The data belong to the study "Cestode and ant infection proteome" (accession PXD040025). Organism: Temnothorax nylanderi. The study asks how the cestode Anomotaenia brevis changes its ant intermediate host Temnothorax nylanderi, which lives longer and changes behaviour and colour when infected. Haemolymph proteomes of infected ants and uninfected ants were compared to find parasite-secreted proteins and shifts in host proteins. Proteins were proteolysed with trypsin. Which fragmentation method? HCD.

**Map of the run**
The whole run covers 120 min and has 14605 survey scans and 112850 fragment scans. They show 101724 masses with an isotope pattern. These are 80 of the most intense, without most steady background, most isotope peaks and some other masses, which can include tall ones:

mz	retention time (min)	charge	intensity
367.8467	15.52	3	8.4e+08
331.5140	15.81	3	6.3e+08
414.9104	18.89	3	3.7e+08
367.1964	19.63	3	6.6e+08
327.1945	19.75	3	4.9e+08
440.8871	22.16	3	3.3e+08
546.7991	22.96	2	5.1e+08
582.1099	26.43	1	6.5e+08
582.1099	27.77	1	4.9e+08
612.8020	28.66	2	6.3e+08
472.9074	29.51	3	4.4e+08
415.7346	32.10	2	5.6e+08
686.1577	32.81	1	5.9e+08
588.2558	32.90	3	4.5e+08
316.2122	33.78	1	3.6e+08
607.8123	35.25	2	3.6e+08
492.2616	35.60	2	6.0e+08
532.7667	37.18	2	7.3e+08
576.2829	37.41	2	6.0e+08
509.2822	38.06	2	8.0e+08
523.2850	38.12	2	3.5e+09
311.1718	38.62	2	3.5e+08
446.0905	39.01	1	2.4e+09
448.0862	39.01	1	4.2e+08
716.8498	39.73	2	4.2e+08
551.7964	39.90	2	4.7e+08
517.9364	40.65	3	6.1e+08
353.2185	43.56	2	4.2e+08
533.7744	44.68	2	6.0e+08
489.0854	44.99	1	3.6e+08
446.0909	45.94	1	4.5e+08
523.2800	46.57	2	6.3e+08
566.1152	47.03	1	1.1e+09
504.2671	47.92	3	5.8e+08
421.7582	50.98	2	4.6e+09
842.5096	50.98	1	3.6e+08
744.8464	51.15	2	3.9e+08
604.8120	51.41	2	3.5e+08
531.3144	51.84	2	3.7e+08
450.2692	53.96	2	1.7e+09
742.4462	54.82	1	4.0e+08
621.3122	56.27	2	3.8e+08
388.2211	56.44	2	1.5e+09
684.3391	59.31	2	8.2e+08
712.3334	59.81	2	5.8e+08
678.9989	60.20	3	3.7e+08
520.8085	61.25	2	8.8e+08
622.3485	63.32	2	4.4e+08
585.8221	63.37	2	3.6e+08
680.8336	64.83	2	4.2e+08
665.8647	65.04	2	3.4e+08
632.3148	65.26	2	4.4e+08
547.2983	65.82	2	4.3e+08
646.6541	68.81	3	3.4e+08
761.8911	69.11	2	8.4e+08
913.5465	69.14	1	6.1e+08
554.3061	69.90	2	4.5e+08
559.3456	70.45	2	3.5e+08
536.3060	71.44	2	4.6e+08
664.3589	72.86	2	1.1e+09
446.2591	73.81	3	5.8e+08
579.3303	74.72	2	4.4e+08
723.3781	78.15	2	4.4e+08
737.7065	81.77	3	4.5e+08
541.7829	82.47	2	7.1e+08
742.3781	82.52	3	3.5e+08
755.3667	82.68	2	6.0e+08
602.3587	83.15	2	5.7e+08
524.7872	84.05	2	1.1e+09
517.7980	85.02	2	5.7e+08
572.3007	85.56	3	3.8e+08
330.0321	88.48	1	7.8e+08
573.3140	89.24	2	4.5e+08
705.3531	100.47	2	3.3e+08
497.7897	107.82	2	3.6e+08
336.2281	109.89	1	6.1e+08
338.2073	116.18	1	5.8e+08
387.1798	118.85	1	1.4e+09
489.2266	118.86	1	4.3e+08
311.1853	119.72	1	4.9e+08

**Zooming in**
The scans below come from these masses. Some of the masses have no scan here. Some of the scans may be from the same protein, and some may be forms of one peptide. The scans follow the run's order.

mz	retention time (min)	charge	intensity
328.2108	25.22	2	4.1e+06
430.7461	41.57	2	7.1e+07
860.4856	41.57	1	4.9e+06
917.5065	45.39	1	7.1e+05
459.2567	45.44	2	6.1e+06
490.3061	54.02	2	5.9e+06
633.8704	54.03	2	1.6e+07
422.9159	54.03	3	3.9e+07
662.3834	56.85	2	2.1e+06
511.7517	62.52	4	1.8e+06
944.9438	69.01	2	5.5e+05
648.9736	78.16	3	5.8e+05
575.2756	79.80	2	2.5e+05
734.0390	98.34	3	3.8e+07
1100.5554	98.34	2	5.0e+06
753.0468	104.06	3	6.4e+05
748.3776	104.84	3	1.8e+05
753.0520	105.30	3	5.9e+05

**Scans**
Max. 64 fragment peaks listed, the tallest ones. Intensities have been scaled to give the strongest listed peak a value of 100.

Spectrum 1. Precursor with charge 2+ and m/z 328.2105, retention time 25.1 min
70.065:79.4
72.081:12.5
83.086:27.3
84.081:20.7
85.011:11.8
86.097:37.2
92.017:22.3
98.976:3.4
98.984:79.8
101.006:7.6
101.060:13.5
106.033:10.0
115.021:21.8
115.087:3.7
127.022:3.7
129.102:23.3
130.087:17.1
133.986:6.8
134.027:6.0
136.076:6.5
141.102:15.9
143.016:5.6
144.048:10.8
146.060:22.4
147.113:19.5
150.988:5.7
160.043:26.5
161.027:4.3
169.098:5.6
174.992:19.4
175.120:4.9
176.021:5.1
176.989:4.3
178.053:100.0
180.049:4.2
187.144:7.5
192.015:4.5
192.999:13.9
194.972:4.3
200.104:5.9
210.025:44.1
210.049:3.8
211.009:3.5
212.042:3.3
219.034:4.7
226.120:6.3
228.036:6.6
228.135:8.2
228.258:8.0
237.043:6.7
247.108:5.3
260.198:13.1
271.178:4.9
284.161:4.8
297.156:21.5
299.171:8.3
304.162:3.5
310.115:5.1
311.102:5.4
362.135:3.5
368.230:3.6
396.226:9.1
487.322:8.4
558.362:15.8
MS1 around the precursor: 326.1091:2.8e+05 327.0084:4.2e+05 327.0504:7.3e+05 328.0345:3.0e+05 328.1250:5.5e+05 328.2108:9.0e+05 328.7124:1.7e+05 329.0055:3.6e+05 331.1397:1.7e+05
Peak labels: 147.11 [y1], 260.20 [y2], 487.32 [y5], 558.36 [y6], 169.10 [b2], 226.12 [b3], 297.16 [b4], 396.23 [b5], 129.10 [y1-H2O], 130.09 [y1-NH3], 141.10 [a2], 368.23 [a5], 200.10 [int AGA], 228.14 [int GAV], 299.17 [int AGAV], 70.07 [imm. P], 72.08 [imm. V], 84.08 [imm. K-NH3], 86.10 [imm. L/I]
Call: PAGAVLK
Match confidence: confident, 98%

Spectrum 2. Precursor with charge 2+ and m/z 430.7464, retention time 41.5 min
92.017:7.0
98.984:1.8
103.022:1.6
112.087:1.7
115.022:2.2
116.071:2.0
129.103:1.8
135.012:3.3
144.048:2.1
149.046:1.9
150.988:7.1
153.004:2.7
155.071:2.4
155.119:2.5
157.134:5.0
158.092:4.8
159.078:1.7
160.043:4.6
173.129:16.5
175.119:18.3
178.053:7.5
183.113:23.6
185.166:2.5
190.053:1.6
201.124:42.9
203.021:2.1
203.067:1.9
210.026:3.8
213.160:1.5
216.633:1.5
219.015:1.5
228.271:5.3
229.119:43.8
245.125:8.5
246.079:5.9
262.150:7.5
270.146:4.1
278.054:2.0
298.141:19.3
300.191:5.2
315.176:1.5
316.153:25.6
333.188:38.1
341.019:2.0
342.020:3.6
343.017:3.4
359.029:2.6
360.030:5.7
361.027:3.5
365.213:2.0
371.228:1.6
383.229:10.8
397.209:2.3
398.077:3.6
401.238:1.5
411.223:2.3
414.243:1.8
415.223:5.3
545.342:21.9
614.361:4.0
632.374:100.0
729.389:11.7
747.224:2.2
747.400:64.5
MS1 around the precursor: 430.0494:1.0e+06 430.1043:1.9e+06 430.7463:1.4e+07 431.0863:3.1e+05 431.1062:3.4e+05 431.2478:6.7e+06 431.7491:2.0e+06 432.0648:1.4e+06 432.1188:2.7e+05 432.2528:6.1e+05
Peak labels: 175.12 [y1], 262.15 [y2], 333.19 [y3], 216.63 [y4 2+], 545.34 [y5], 632.37 [y6], 747.40 [y7], 229.12 [b2], 316.15 [b3], 158.09 [y1-NH3], 245.13 [y2-NH3], 315.18 [y3-H2O], 414.24 [y4-H2O], 614.36 [y6-H2O], 729.39 [y7-H2O], 298.14 [b3-H2O], 411.22 [b4-H2O], 201.12 [a2], 159.08 [int AS], 185.17 [int LV-CO], 203.07 [int DS], 213.16 [int LV], 300.19 [int SLV], 371.23 [int SLVA], 112.09 [imm. R-NH3]
Call: LDSLVASR
Match confidence: confident, 99%

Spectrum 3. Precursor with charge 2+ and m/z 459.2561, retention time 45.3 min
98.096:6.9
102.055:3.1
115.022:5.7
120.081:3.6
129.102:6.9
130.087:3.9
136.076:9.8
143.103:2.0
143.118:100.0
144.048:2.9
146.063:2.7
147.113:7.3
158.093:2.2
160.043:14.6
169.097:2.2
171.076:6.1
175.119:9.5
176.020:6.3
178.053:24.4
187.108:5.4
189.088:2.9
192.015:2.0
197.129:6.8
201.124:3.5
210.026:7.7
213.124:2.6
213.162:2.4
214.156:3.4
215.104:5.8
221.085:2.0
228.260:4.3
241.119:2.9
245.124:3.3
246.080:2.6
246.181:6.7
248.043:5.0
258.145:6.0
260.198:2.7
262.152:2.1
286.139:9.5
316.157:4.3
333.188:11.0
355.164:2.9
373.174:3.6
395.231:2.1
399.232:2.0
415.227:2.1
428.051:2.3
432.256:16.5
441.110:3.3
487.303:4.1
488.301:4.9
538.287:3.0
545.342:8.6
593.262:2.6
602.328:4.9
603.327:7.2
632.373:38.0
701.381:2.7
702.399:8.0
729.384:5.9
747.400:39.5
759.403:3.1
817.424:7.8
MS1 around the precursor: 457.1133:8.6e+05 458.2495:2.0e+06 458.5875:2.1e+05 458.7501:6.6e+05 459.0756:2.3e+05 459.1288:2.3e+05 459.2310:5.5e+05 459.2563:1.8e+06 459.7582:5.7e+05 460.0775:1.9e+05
Relative to scan 2, the neutral mass is about 57.02 Da heavier. Recurring here: scan 2's y1, y2, y3, y5, y6 and y7. Shifted by that mass: that scan's b2 to 286.14, b3 to 373.17.
Peak labels: 175.12 [y1], 262.15 [y2], 333.19 [y3], 432.26 [y4], 545.34 [y5], 632.37 [y6], 747.40 [y7], 286.14 [b2], 373.17 [b3], 158.09 [y1-NH3], 245.12 [y2-NH3], 415.23 [y4-NH3], 729.38 [y7-H2O], 355.16 [b3-H2O], 143.12 [a1], 258.15 [a2], 201.12 [int SL], 213.16 [int LV]
Call: [Carbamidomethyl]-LDSLVASR
Match confidence: probable, 85%

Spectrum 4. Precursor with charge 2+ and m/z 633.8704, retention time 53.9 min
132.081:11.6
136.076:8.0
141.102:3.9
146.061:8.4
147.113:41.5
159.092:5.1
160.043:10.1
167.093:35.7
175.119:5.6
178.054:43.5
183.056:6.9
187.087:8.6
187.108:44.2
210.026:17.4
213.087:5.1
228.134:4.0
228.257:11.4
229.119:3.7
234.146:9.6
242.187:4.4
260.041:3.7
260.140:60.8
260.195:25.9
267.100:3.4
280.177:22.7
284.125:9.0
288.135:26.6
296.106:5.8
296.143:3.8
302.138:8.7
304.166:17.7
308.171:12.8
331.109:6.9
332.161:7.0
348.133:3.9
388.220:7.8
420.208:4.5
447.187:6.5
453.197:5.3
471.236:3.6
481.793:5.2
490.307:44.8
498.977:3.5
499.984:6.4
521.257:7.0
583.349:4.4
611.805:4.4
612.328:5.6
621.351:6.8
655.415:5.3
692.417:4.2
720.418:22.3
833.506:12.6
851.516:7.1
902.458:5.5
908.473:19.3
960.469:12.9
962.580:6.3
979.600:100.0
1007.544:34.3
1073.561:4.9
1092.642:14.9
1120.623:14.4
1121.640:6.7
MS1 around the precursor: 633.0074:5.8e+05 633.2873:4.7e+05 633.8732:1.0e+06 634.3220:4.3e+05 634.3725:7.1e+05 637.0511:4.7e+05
Against scan 1, the neutral mass is about 611.32 Da heavier. The peaks in common include that scan's y1 and y2. Shifted by that mass: that scan's b4 to 908.47 (b9 here), b5 to 1007.54 (b10 here).
Peak labels: 147.11 [y1], 260.20 [y2], 655.42 [y7], 979.60 [y10], 490.31 [y10 2+], 583.35 [y11 2+], 288.14 [b2], 612.33 [b5], 908.47 [b9], 1007.54 [b10], 1120.62 [b11], 242.19 [y2-H2O], 962.58 [y10-NH3], 481.79 [y10-NH3 2+], 260.14 [a2], 228.13 [int GAV], 159.09 [imm. W]
Call: TWPARPAGAVLK
Match confidence: confident, 99%

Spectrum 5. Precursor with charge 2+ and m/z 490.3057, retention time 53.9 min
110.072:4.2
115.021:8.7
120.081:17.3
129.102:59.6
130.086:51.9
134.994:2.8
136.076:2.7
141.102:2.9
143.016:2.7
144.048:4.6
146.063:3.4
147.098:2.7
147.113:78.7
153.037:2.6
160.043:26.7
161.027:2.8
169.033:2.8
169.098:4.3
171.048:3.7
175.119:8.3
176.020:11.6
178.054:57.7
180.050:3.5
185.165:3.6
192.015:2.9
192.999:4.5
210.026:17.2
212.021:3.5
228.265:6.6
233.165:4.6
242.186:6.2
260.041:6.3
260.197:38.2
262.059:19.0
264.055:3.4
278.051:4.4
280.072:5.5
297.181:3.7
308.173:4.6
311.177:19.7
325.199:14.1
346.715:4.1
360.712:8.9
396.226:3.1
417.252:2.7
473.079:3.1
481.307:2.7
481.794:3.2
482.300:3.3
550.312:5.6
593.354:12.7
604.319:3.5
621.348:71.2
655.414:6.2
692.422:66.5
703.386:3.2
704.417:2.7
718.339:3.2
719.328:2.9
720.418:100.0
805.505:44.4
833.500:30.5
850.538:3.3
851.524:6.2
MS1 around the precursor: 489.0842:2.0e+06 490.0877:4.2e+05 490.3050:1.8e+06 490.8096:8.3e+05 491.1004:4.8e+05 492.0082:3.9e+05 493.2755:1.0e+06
Relative to scan 4, the neutral mass is about 287.13 Da lighter. The two peak together, so the shorter may have broken off the longer in the ion source. Shared peaks include scan 4's y1, y2 and y7. Shifted by that mass: scan 4's b5 to 325.20 (b3 here), b9 to 621.35 (b7 here), b10 to 720.42 (b8 here), b11 to 833.50 (b9 here).
Peak labels: 147.11 [y1], 260.20 [y2], 655.41 [y7], 169.10 [b2], 325.20 [b3], 550.31 [b6], 621.35 [b7], 311.18 [b7 2+], 720.42 [b8], 360.71 [b8 2+], 833.50 [b9], 417.25 [b9 2+], 129.10 [y1-H2O], 130.09 [y1-NH3], 242.19 [y2-H2O], 308.17 [b3-NH3], 604.32 [b7-NH3], 703.39 [b8-NH3], 141.10 [a2], 593.35 [a7], 692.42 [a8], 805.51 [a9], 481.79 [precursor-NH3 2+], 396.23 [int PAGAV], 482.30 [precursor-NH3 2+ iso1]
Call: PARPAGAVLK
Match confidence: confident, 99%

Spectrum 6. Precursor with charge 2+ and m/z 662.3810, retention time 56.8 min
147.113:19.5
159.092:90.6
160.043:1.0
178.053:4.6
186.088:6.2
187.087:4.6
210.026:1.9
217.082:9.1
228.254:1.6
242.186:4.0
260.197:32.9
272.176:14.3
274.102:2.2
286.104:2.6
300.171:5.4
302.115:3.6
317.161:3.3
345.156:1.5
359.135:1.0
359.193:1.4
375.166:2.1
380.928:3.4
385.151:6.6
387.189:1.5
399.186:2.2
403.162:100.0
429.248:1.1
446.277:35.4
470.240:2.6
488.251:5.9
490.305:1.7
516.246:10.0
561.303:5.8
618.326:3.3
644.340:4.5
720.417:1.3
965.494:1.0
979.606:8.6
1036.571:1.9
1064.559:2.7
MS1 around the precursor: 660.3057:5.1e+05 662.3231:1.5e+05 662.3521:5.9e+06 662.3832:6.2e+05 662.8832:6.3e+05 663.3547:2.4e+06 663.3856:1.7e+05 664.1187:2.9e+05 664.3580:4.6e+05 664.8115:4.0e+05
Peak labels: 147.11 [y1], 260.20 [y2], 979.61 [y10], 490.31 [y10 2+], 345.16 [b2], 965.49 [b9], 1064.56 [b10], 242.19 [y2-H2O], 317.16 [a2], 1036.57 [a10], 159.09 [imm. W]
Call: [Carbamidomethyl]-TWPARPAGAVLK
Match confidence: possible, 40%

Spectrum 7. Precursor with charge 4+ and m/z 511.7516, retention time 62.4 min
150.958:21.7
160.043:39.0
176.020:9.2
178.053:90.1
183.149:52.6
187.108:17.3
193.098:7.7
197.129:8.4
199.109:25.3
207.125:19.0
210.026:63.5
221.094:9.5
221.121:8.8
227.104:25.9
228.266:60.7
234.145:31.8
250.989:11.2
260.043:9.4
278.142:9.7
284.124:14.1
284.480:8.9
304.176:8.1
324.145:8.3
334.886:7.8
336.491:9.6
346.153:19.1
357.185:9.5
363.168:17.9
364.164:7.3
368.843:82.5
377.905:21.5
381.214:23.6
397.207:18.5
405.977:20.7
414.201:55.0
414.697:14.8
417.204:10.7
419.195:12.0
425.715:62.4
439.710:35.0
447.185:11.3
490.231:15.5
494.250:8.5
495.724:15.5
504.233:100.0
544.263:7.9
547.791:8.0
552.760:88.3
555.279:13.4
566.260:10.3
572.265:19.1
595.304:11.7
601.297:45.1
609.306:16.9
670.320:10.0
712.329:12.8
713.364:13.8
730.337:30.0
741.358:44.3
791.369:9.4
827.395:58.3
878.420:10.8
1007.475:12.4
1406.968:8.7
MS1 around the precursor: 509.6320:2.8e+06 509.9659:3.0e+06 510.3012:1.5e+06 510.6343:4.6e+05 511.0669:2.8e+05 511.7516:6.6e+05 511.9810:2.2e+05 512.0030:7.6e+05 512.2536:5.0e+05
Peak labels: 234.15 [y2], 381.21 [y3], 601.30 [y5], 730.34 [y6], 827.40 [y7], 414.20 [y7 2+], 304.18 [b2], 221.12 [b3 2+], 555.28 [b4], 278.14 [b4 2+], 741.36 [b5], 878.42 [b6], 439.71 [b6 2+], 504.23 [b7 2+], 336.49 [b7 3+], 552.76 [b8 2+], 368.84 [b8 3+], 609.31 [b9 2+], 712.33 [y6-H2O], 495.72 [b7-NH3 2+], 713.36 [a5], 193.10 [int GY-CO], 199.11 [int EP-CO], 221.09 [int GY], 227.10 [int EP], 284.12 [int PEG], 324.15 [int WH], 346.15 [int HEP-H2O], 364.16 [int HEP], 397.21 [int IPEG], 447.19 [int PEGY]
Call: RFHNWHEPIPEGYFSK
Match confidence: confident, 99%

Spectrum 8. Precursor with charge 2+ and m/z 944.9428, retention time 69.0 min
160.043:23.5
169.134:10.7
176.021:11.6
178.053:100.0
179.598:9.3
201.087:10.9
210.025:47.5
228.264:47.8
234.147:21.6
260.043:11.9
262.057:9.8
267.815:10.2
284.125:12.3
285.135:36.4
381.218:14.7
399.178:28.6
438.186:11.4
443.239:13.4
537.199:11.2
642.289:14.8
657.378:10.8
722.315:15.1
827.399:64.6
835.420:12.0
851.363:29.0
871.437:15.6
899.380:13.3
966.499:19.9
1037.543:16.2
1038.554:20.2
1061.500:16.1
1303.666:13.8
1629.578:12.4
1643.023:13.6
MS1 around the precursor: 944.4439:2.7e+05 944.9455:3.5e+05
Peak labels: 234.15 [y2], 381.22 [y3], 827.40 [y7], 1037.54 [y9], 285.14 [b2], 399.18 [b3], 722.32 [b5], 851.36 [b6], 1061.50 [b8], 284.13 [int PEG], 1038.55 [y9 iso1]
Call: FHNWHEPIPEGYFSK at M+1
Match confidence: confident, 99%

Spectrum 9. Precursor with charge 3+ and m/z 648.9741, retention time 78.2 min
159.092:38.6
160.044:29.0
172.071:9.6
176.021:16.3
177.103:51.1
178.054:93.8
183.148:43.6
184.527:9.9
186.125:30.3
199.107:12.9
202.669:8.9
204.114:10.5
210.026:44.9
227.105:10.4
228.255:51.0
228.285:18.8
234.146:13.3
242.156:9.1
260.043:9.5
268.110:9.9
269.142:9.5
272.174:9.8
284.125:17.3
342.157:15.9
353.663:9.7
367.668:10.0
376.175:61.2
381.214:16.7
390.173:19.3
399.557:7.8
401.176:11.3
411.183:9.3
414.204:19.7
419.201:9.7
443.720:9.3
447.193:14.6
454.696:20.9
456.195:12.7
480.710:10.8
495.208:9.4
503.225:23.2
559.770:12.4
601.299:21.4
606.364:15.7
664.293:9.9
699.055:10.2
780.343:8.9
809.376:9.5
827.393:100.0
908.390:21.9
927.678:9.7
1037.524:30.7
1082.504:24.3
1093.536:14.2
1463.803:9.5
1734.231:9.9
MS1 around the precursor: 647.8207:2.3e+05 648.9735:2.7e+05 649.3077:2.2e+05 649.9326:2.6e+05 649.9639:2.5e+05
Relative to scan 7, the neutral mass is about 99.08 Da lighter. Shared peaks include that scan's y2, y3, y5, y7 and y7 2+. Shifted by that mass, divided by the ion's charge: that scan's b4 to 456.20 (b3 here), b6 2+ to 390.17 (b5 2+ here), b7 2+ to 454.70 (b6 2+ here), b8 2+ to 503.23 (b7 2+ here), b9 2+ to 559.77 (b8 2+ here).
Peak labels: 234.15 [y2], 381.21 [y3], 601.30 [y5], 827.39 [y7], 414.20 [y7 2+], 1037.52 [y9], 342.16 [b2], 456.20 [b3], 390.17 [b5 2+], 908.39 [b6], 454.70 [b6 2+], 503.23 [b7 2+], 559.77 [b8 2+], 809.38 [y7-H2O], 664.29 [b10-NH3 2+], 284.13 [int PEG], 447.19 [int PEGY], 495.21 [int H[Carbamidomethyl]NW], 159.09 [imm. W]
Call: FH[Carbamidomethyl]NWHEPIPEGYFSK
Match confidence: possible, 55%
Next best: [Carbamidomethyl]-FHNWHEPIPEGYFSK - unlikely, 15%
Too few site-determining ions to place the modification firmly.

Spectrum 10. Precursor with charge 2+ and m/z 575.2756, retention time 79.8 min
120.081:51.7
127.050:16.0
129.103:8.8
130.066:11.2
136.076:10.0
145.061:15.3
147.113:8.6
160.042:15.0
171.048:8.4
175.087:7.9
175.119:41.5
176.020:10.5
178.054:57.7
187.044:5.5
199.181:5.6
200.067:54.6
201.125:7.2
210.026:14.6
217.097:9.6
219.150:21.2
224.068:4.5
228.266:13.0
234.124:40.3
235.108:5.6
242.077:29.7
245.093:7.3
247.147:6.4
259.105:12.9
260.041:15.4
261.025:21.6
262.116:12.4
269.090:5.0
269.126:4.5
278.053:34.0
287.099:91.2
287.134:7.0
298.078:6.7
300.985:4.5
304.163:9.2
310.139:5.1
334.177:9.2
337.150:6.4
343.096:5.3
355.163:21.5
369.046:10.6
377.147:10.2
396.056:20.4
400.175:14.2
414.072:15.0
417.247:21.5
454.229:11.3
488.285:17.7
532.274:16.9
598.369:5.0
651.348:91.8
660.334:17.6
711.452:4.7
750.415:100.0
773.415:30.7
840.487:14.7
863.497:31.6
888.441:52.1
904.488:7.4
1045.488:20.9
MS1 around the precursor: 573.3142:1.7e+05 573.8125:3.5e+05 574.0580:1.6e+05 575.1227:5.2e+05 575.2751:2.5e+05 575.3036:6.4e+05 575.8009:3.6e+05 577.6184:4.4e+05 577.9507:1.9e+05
Peak labels: 175.12 [y1], 304.16 [y2], 417.25 [y3], 532.27 [y4], 660.33 [y5], 773.42 [y6], 888.44 [y7], 262.12 [b2], 377.15 [b3], 287.13 [y2-NH3], 245.09 [b2-NH3], 234.12 [a2], 120.08 [imm. F]
Call: NFDLQDLER
Match confidence: probable, 90%

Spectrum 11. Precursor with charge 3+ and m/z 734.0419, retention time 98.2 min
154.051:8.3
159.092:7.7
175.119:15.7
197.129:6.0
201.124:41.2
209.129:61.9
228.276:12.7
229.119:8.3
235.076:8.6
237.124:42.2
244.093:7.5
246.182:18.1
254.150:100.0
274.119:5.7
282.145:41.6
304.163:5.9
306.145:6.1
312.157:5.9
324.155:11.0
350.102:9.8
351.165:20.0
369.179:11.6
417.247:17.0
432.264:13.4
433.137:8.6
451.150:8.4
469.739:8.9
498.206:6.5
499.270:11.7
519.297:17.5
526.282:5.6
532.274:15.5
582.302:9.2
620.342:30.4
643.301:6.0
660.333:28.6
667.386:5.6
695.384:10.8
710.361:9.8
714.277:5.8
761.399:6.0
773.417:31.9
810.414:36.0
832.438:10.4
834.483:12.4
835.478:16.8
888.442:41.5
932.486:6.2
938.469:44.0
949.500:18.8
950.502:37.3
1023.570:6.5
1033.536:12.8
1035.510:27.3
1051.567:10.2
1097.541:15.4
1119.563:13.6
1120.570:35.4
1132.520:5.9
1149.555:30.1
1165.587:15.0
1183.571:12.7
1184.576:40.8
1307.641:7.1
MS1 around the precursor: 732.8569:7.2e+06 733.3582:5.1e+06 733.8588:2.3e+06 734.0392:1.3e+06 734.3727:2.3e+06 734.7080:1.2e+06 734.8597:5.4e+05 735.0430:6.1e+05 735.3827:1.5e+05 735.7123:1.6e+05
Compared with scan 10, the neutral mass is about 1050.57 Da heavier. Shared peaks include scan 10's y1, y2, y3, y4, y5, y6 and y7.
Peak labels: 175.12 [y1], 304.16 [y2], 417.25 [y3], 209.13 [y3 2+], 532.27 [y4], 660.33 [y5], 773.42 [y6], 888.44 [y7], 1035.51 [y8], 1149.56 [y9], 229.12 [b2], 499.27 [b4], 695.38 [b6], 810.41 [b7], 938.47 [b8], 469.74 [b8 2+], 1051.57 [b9], 526.28 [b9 2+], 1165.59 [b10], 643.30 [y5-NH3], 1132.52 [y9-NH3], 1033.54 [b9-H2O], 201.12 [a2], 667.39 [a6], 197.13 [int PV], 244.09 [int DQ], 312.16 [int PVD]
Call: DINRPVDQLNFDLQDLER
Match confidence: confident, 99%

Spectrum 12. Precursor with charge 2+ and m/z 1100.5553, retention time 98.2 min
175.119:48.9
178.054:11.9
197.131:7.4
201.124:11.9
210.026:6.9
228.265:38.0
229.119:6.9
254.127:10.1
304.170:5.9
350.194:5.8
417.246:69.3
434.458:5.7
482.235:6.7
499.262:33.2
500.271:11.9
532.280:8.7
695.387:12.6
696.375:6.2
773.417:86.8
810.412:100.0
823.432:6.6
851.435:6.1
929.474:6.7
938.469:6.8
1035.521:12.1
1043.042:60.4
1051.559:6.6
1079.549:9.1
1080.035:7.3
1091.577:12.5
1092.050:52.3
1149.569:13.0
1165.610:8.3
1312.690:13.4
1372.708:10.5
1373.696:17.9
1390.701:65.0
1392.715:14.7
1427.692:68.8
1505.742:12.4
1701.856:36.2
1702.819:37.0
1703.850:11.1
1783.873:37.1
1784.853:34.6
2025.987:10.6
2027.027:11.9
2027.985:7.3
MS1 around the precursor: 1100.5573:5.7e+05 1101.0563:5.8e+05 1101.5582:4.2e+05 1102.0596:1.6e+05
Same neutral mass as scan 11, at another charge and at about the same time. Shared peaks include scan 11's b9, b10, y1, y3, y4, y6, y8 and y9.
Peak labels: 175.12 [y1], 417.25 [y3], 532.28 [y4], 773.42 [y6], 1035.52 [y8], 1149.57 [y9], 1390.70 [y11], 1505.74 [y12], 1701.86 [y14], 851.44 [y14 2+], 929.47 [y15 2+], 1043.04 [y17 2+], 229.12 [b2], 499.26 [b4], 695.39 [b6], 810.41 [b7], 938.47 [b8], 1051.56 [b9], 1165.61 [b10], 1312.69 [b11], 1427.69 [b12], 1783.87 [b15], 2025.99 [b17], 1372.71 [y11-H2O], 1373.70 [y11-NH3], 482.24 [b4-NH3], 201.12 [a2], 1092.05 [precursor-NH3 2+], 197.13 [int PV]
Call: DINRPVDQLNFDLQDLER
Match confidence: confident, 99%

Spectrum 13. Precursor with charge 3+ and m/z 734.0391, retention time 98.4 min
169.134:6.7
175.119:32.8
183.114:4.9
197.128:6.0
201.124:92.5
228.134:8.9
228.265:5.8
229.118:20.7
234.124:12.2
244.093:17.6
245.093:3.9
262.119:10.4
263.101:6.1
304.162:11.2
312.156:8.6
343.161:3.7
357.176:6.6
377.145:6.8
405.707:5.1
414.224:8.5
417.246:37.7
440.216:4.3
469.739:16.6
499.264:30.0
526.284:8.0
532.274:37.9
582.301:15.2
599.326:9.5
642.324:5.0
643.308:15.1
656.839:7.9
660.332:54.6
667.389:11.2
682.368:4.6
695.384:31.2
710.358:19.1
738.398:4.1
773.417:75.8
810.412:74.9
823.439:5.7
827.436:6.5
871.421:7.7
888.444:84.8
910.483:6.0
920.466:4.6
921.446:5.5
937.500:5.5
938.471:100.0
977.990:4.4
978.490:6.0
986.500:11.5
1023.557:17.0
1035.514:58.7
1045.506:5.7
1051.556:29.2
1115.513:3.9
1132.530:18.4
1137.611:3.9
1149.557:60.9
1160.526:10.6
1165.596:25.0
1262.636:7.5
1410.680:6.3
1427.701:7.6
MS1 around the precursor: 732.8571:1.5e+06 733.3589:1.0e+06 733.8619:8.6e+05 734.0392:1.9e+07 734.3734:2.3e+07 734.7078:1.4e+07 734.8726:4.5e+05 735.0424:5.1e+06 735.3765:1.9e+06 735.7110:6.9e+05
The same neutral mass as scan 12, at another charge and at about the same time. Shared peaks include that scan's b10, b12, y1, y3, y4, y6, y8 and y9.
Peak labels: 175.12 [y1], 304.16 [y2], 417.25 [y3], 532.27 [y4], 660.33 [y5], 773.42 [y6], 888.44 [y7], 1035.51 [y8], 1149.56 [y9], 1262.64 [y10], 986.50 [y16 2+], 229.12 [b2], 343.16 [b3], 499.26 [b4], 695.38 [b6], 810.41 [b7], 405.71 [b7 2+], 938.47 [b8], 469.74 [b8 2+], 1051.56 [b9], 526.28 [b9 2+], 1165.60 [b10], 656.84 [b11 2+], 1427.70 [b12], 642.32 [y5-H2O], 643.31 [y5-NH3], 871.42 [y7-NH3], 1132.53 [y9-NH3], 977.99 [y16-NH3 2+], 920.47 [b8-H2O], 921.45 [b8-NH3], 1410.68 [b12-NH3], 201.12 [a2], 667.39 [a6], 1023.56 [a9], 1137.61 [a10], 169.13 [int PV-CO], 197.13 [int PV], 228.13 [int IN], 234.12 [int NF-CO], 244.09 [int DQ], 262.12 [int NF], 263.10 [int FD], 312.16 [int PVD], 357.18 [int DQL], 377.15 [int NFD], 440.22 [int PVDQ], 978.49 [y16-NH3 2+ iso1]
Call: DINRPVDQLNFDLQDLER
Match confidence: confident, 99%

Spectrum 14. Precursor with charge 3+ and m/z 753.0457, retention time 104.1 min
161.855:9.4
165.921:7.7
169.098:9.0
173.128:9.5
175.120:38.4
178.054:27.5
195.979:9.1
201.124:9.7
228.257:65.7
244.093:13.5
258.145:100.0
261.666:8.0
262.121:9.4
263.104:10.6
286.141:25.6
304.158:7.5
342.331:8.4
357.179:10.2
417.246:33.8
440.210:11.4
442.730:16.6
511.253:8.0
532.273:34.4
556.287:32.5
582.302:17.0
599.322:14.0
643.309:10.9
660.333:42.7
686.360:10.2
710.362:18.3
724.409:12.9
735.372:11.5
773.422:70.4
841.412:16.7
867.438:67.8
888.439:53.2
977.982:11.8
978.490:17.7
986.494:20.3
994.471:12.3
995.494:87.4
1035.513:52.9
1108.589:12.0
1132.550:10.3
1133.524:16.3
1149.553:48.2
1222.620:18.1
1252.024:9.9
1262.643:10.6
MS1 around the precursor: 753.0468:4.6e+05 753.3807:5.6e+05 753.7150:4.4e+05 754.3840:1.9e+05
Compared with scan 11, the neutral mass is about 57.01 Da heavier. The peaks in common include scan 11's y2, y3, y4, y5, y6, y7, y8 and y9. Shifted by that mass: that scan's b4 to 556.29, b7 to 867.44, b8 to 995.49, b9 to 1108.59, b10 to 1222.62.
Peak labels: 175.12 [y1], 304.16 [y2], 417.25 [y3], 532.27 [y4], 660.33 [y5], 773.42 [y6], 888.44 [y7], 1035.51 [y8], 1149.55 [y9], 1262.64 [y10], 986.49 [y16 2+], 286.14 [b2], 556.29 [b4], 867.44 [b7], 995.49 [b8], 1108.59 [b9], 1222.62 [b10], 643.31 [y5-NH3], 977.98 [y16-NH3 2+], 735.37 [b6-NH3], 258.15 [a2], 244.09 [int DQ], 262.12 [int NF], 263.10 [int FD], 357.18 [int DQL], 978.49 [y16-NH3 2+ iso1]
Call: [Carbamidomethyl]-DINRPVDQLNFDLQDLER
Match confidence: possible, 60%
Next best: D[Carbamidomethyl]INRPVDQLNFDLQDLER - unlikely, 10%
Too few site-determining ions to place the modification firmly.

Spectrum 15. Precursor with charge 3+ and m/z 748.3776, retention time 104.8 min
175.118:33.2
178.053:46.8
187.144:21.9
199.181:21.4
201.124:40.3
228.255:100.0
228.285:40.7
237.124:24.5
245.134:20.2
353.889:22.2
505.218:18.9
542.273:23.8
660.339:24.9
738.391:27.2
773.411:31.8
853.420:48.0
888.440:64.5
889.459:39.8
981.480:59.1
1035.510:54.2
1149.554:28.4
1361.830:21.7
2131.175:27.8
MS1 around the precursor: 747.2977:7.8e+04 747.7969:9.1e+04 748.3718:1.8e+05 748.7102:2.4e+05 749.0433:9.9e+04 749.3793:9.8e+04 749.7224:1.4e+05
Against scan 11, the neutral mass is about 43.01 Da heavier. The peaks in common include scan 11's y1, y5, y6, y7, y8 and y9. Shifted by that mass: scan 11's b4 to 542.27, b6 to 738.39, b7 to 853.42, b8 to 981.48.
Peak labels: 175.12 [y1], 660.34 [y5], 773.41 [y6], 888.44 [y7], 1035.51 [y8], 1149.55 [y9], 542.27 [b4], 738.39 [b6], 853.42 [b7], 981.48 [b8]
Call: [Carbamyl]-DINRPVDQLNFDLQDLER
Match confidence: probable, 85%

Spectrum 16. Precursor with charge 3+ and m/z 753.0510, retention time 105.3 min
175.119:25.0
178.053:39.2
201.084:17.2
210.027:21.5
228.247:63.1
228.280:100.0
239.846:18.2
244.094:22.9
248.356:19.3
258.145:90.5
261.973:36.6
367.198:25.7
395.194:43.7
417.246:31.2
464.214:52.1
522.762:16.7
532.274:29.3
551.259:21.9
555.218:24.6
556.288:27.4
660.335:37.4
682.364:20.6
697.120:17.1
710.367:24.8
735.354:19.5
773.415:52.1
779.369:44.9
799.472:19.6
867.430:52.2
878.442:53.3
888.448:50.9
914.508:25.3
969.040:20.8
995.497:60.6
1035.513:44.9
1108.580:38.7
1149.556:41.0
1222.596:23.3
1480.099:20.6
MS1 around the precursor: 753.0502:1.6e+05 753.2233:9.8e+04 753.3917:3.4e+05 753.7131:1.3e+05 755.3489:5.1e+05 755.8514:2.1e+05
Peak labels: 175.12 [y1], 417.25 [y3], 532.27 [y4], 660.34 [y5], 773.42 [y6], 888.45 [y7], 1035.51 [y8], 1149.56 [y9], 556.29 [b4], 867.43 [b7], 995.50 [b8], 1108.58 [b9], 258.15 [a2], 244.09 [int DQ]
Call: [Carbamidomethyl]-DINRPVDQLNFDLQDLER
Match confidence: unlikely, 30%

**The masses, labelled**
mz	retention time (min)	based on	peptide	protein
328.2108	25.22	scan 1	PAGAVLK	Phenoloxidase subunit A3 (A0A4S2KZU4)
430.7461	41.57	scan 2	LDSLVASR	Phenoloxidase subunit A3 (A0A4S2KZU4)
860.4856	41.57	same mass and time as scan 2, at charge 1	LDSLVASR	Phenoloxidase subunit A3 (A0A4S2KZU4)
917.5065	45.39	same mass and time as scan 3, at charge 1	[Carbamidomethyl]-LDSLVASR	Phenoloxidase subunit A3 (A0A4S2KZU4)
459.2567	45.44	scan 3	[Carbamidomethyl]-LDSLVASR	Phenoloxidase subunit A3 (A0A4S2KZU4)
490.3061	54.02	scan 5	PARPAGAVLK	Phenoloxidase subunit A3 (A0A4S2KZU4)
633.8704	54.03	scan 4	TWPARPAGAVLK	Phenoloxidase subunit A3 (A0A4S2KZU4)
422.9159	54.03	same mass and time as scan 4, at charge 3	TWPARPAGAVLK	Phenoloxidase subunit A3 (A0A4S2KZU4)
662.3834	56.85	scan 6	[Carbamidomethyl]-TWPARPAGAVLK (only a guess)	Phenoloxidase subunit A3 (A0A4S2KZU4), if the peptide is right
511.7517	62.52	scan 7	RFHNWHEPIPEGYFSK	Phenoloxidase subunit A3 (A0A4S2KZU4)
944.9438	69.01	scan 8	FHNWHEPIPEGYFSK at M+1	Phenoloxidase subunit A3 (A0A4S2KZU4)
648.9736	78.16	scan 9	FH[Carbamidomethyl]NWHEPIPEGYFSK (uncertain)	Phenoloxidase subunit A3 (A0A4S2KZU4), if the peptide is right
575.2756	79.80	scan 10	NFDLQDLER	Phenoloxidase subunit A3 (A0A4S2KZU4)
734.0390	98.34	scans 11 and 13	DINRPVDQLNFDLQDLER	Phenoloxidase subunit A3 (A0A4S2KZU4)
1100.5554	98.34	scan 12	DINRPVDQLNFDLQDLER	Phenoloxidase subunit A3 (A0A4S2KZU4)
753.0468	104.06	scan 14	[Carbamidomethyl]-DINRPVDQLNFDLQDLER (uncertain)	Phenoloxidase subunit A3 (A0A4S2KZU4), if the peptide is right
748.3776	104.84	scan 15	[Carbamyl]-DINRPVDQLNFDLQDLER	Phenoloxidase subunit A3 (A0A4S2KZU4)
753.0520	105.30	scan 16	[Carbamidomethyl]-DINRPVDQLNFDLQDLER (only a guess)	Phenoloxidase subunit A3 (A0A4S2KZU4), if the peptide is right

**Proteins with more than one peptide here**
- Scans 1, 2, 3, 4, 5, 7, 8, 10, 11, 12, 13 and 15: 8 peptides of Phenoloxidase subunit A3 (DBV15_08372, A0A4S2KZU4, Temnothorax longispinosus). These scans cover residues 606-659 of its 1041 residues. Scans 6, 9, 14 and 16 may belong here too.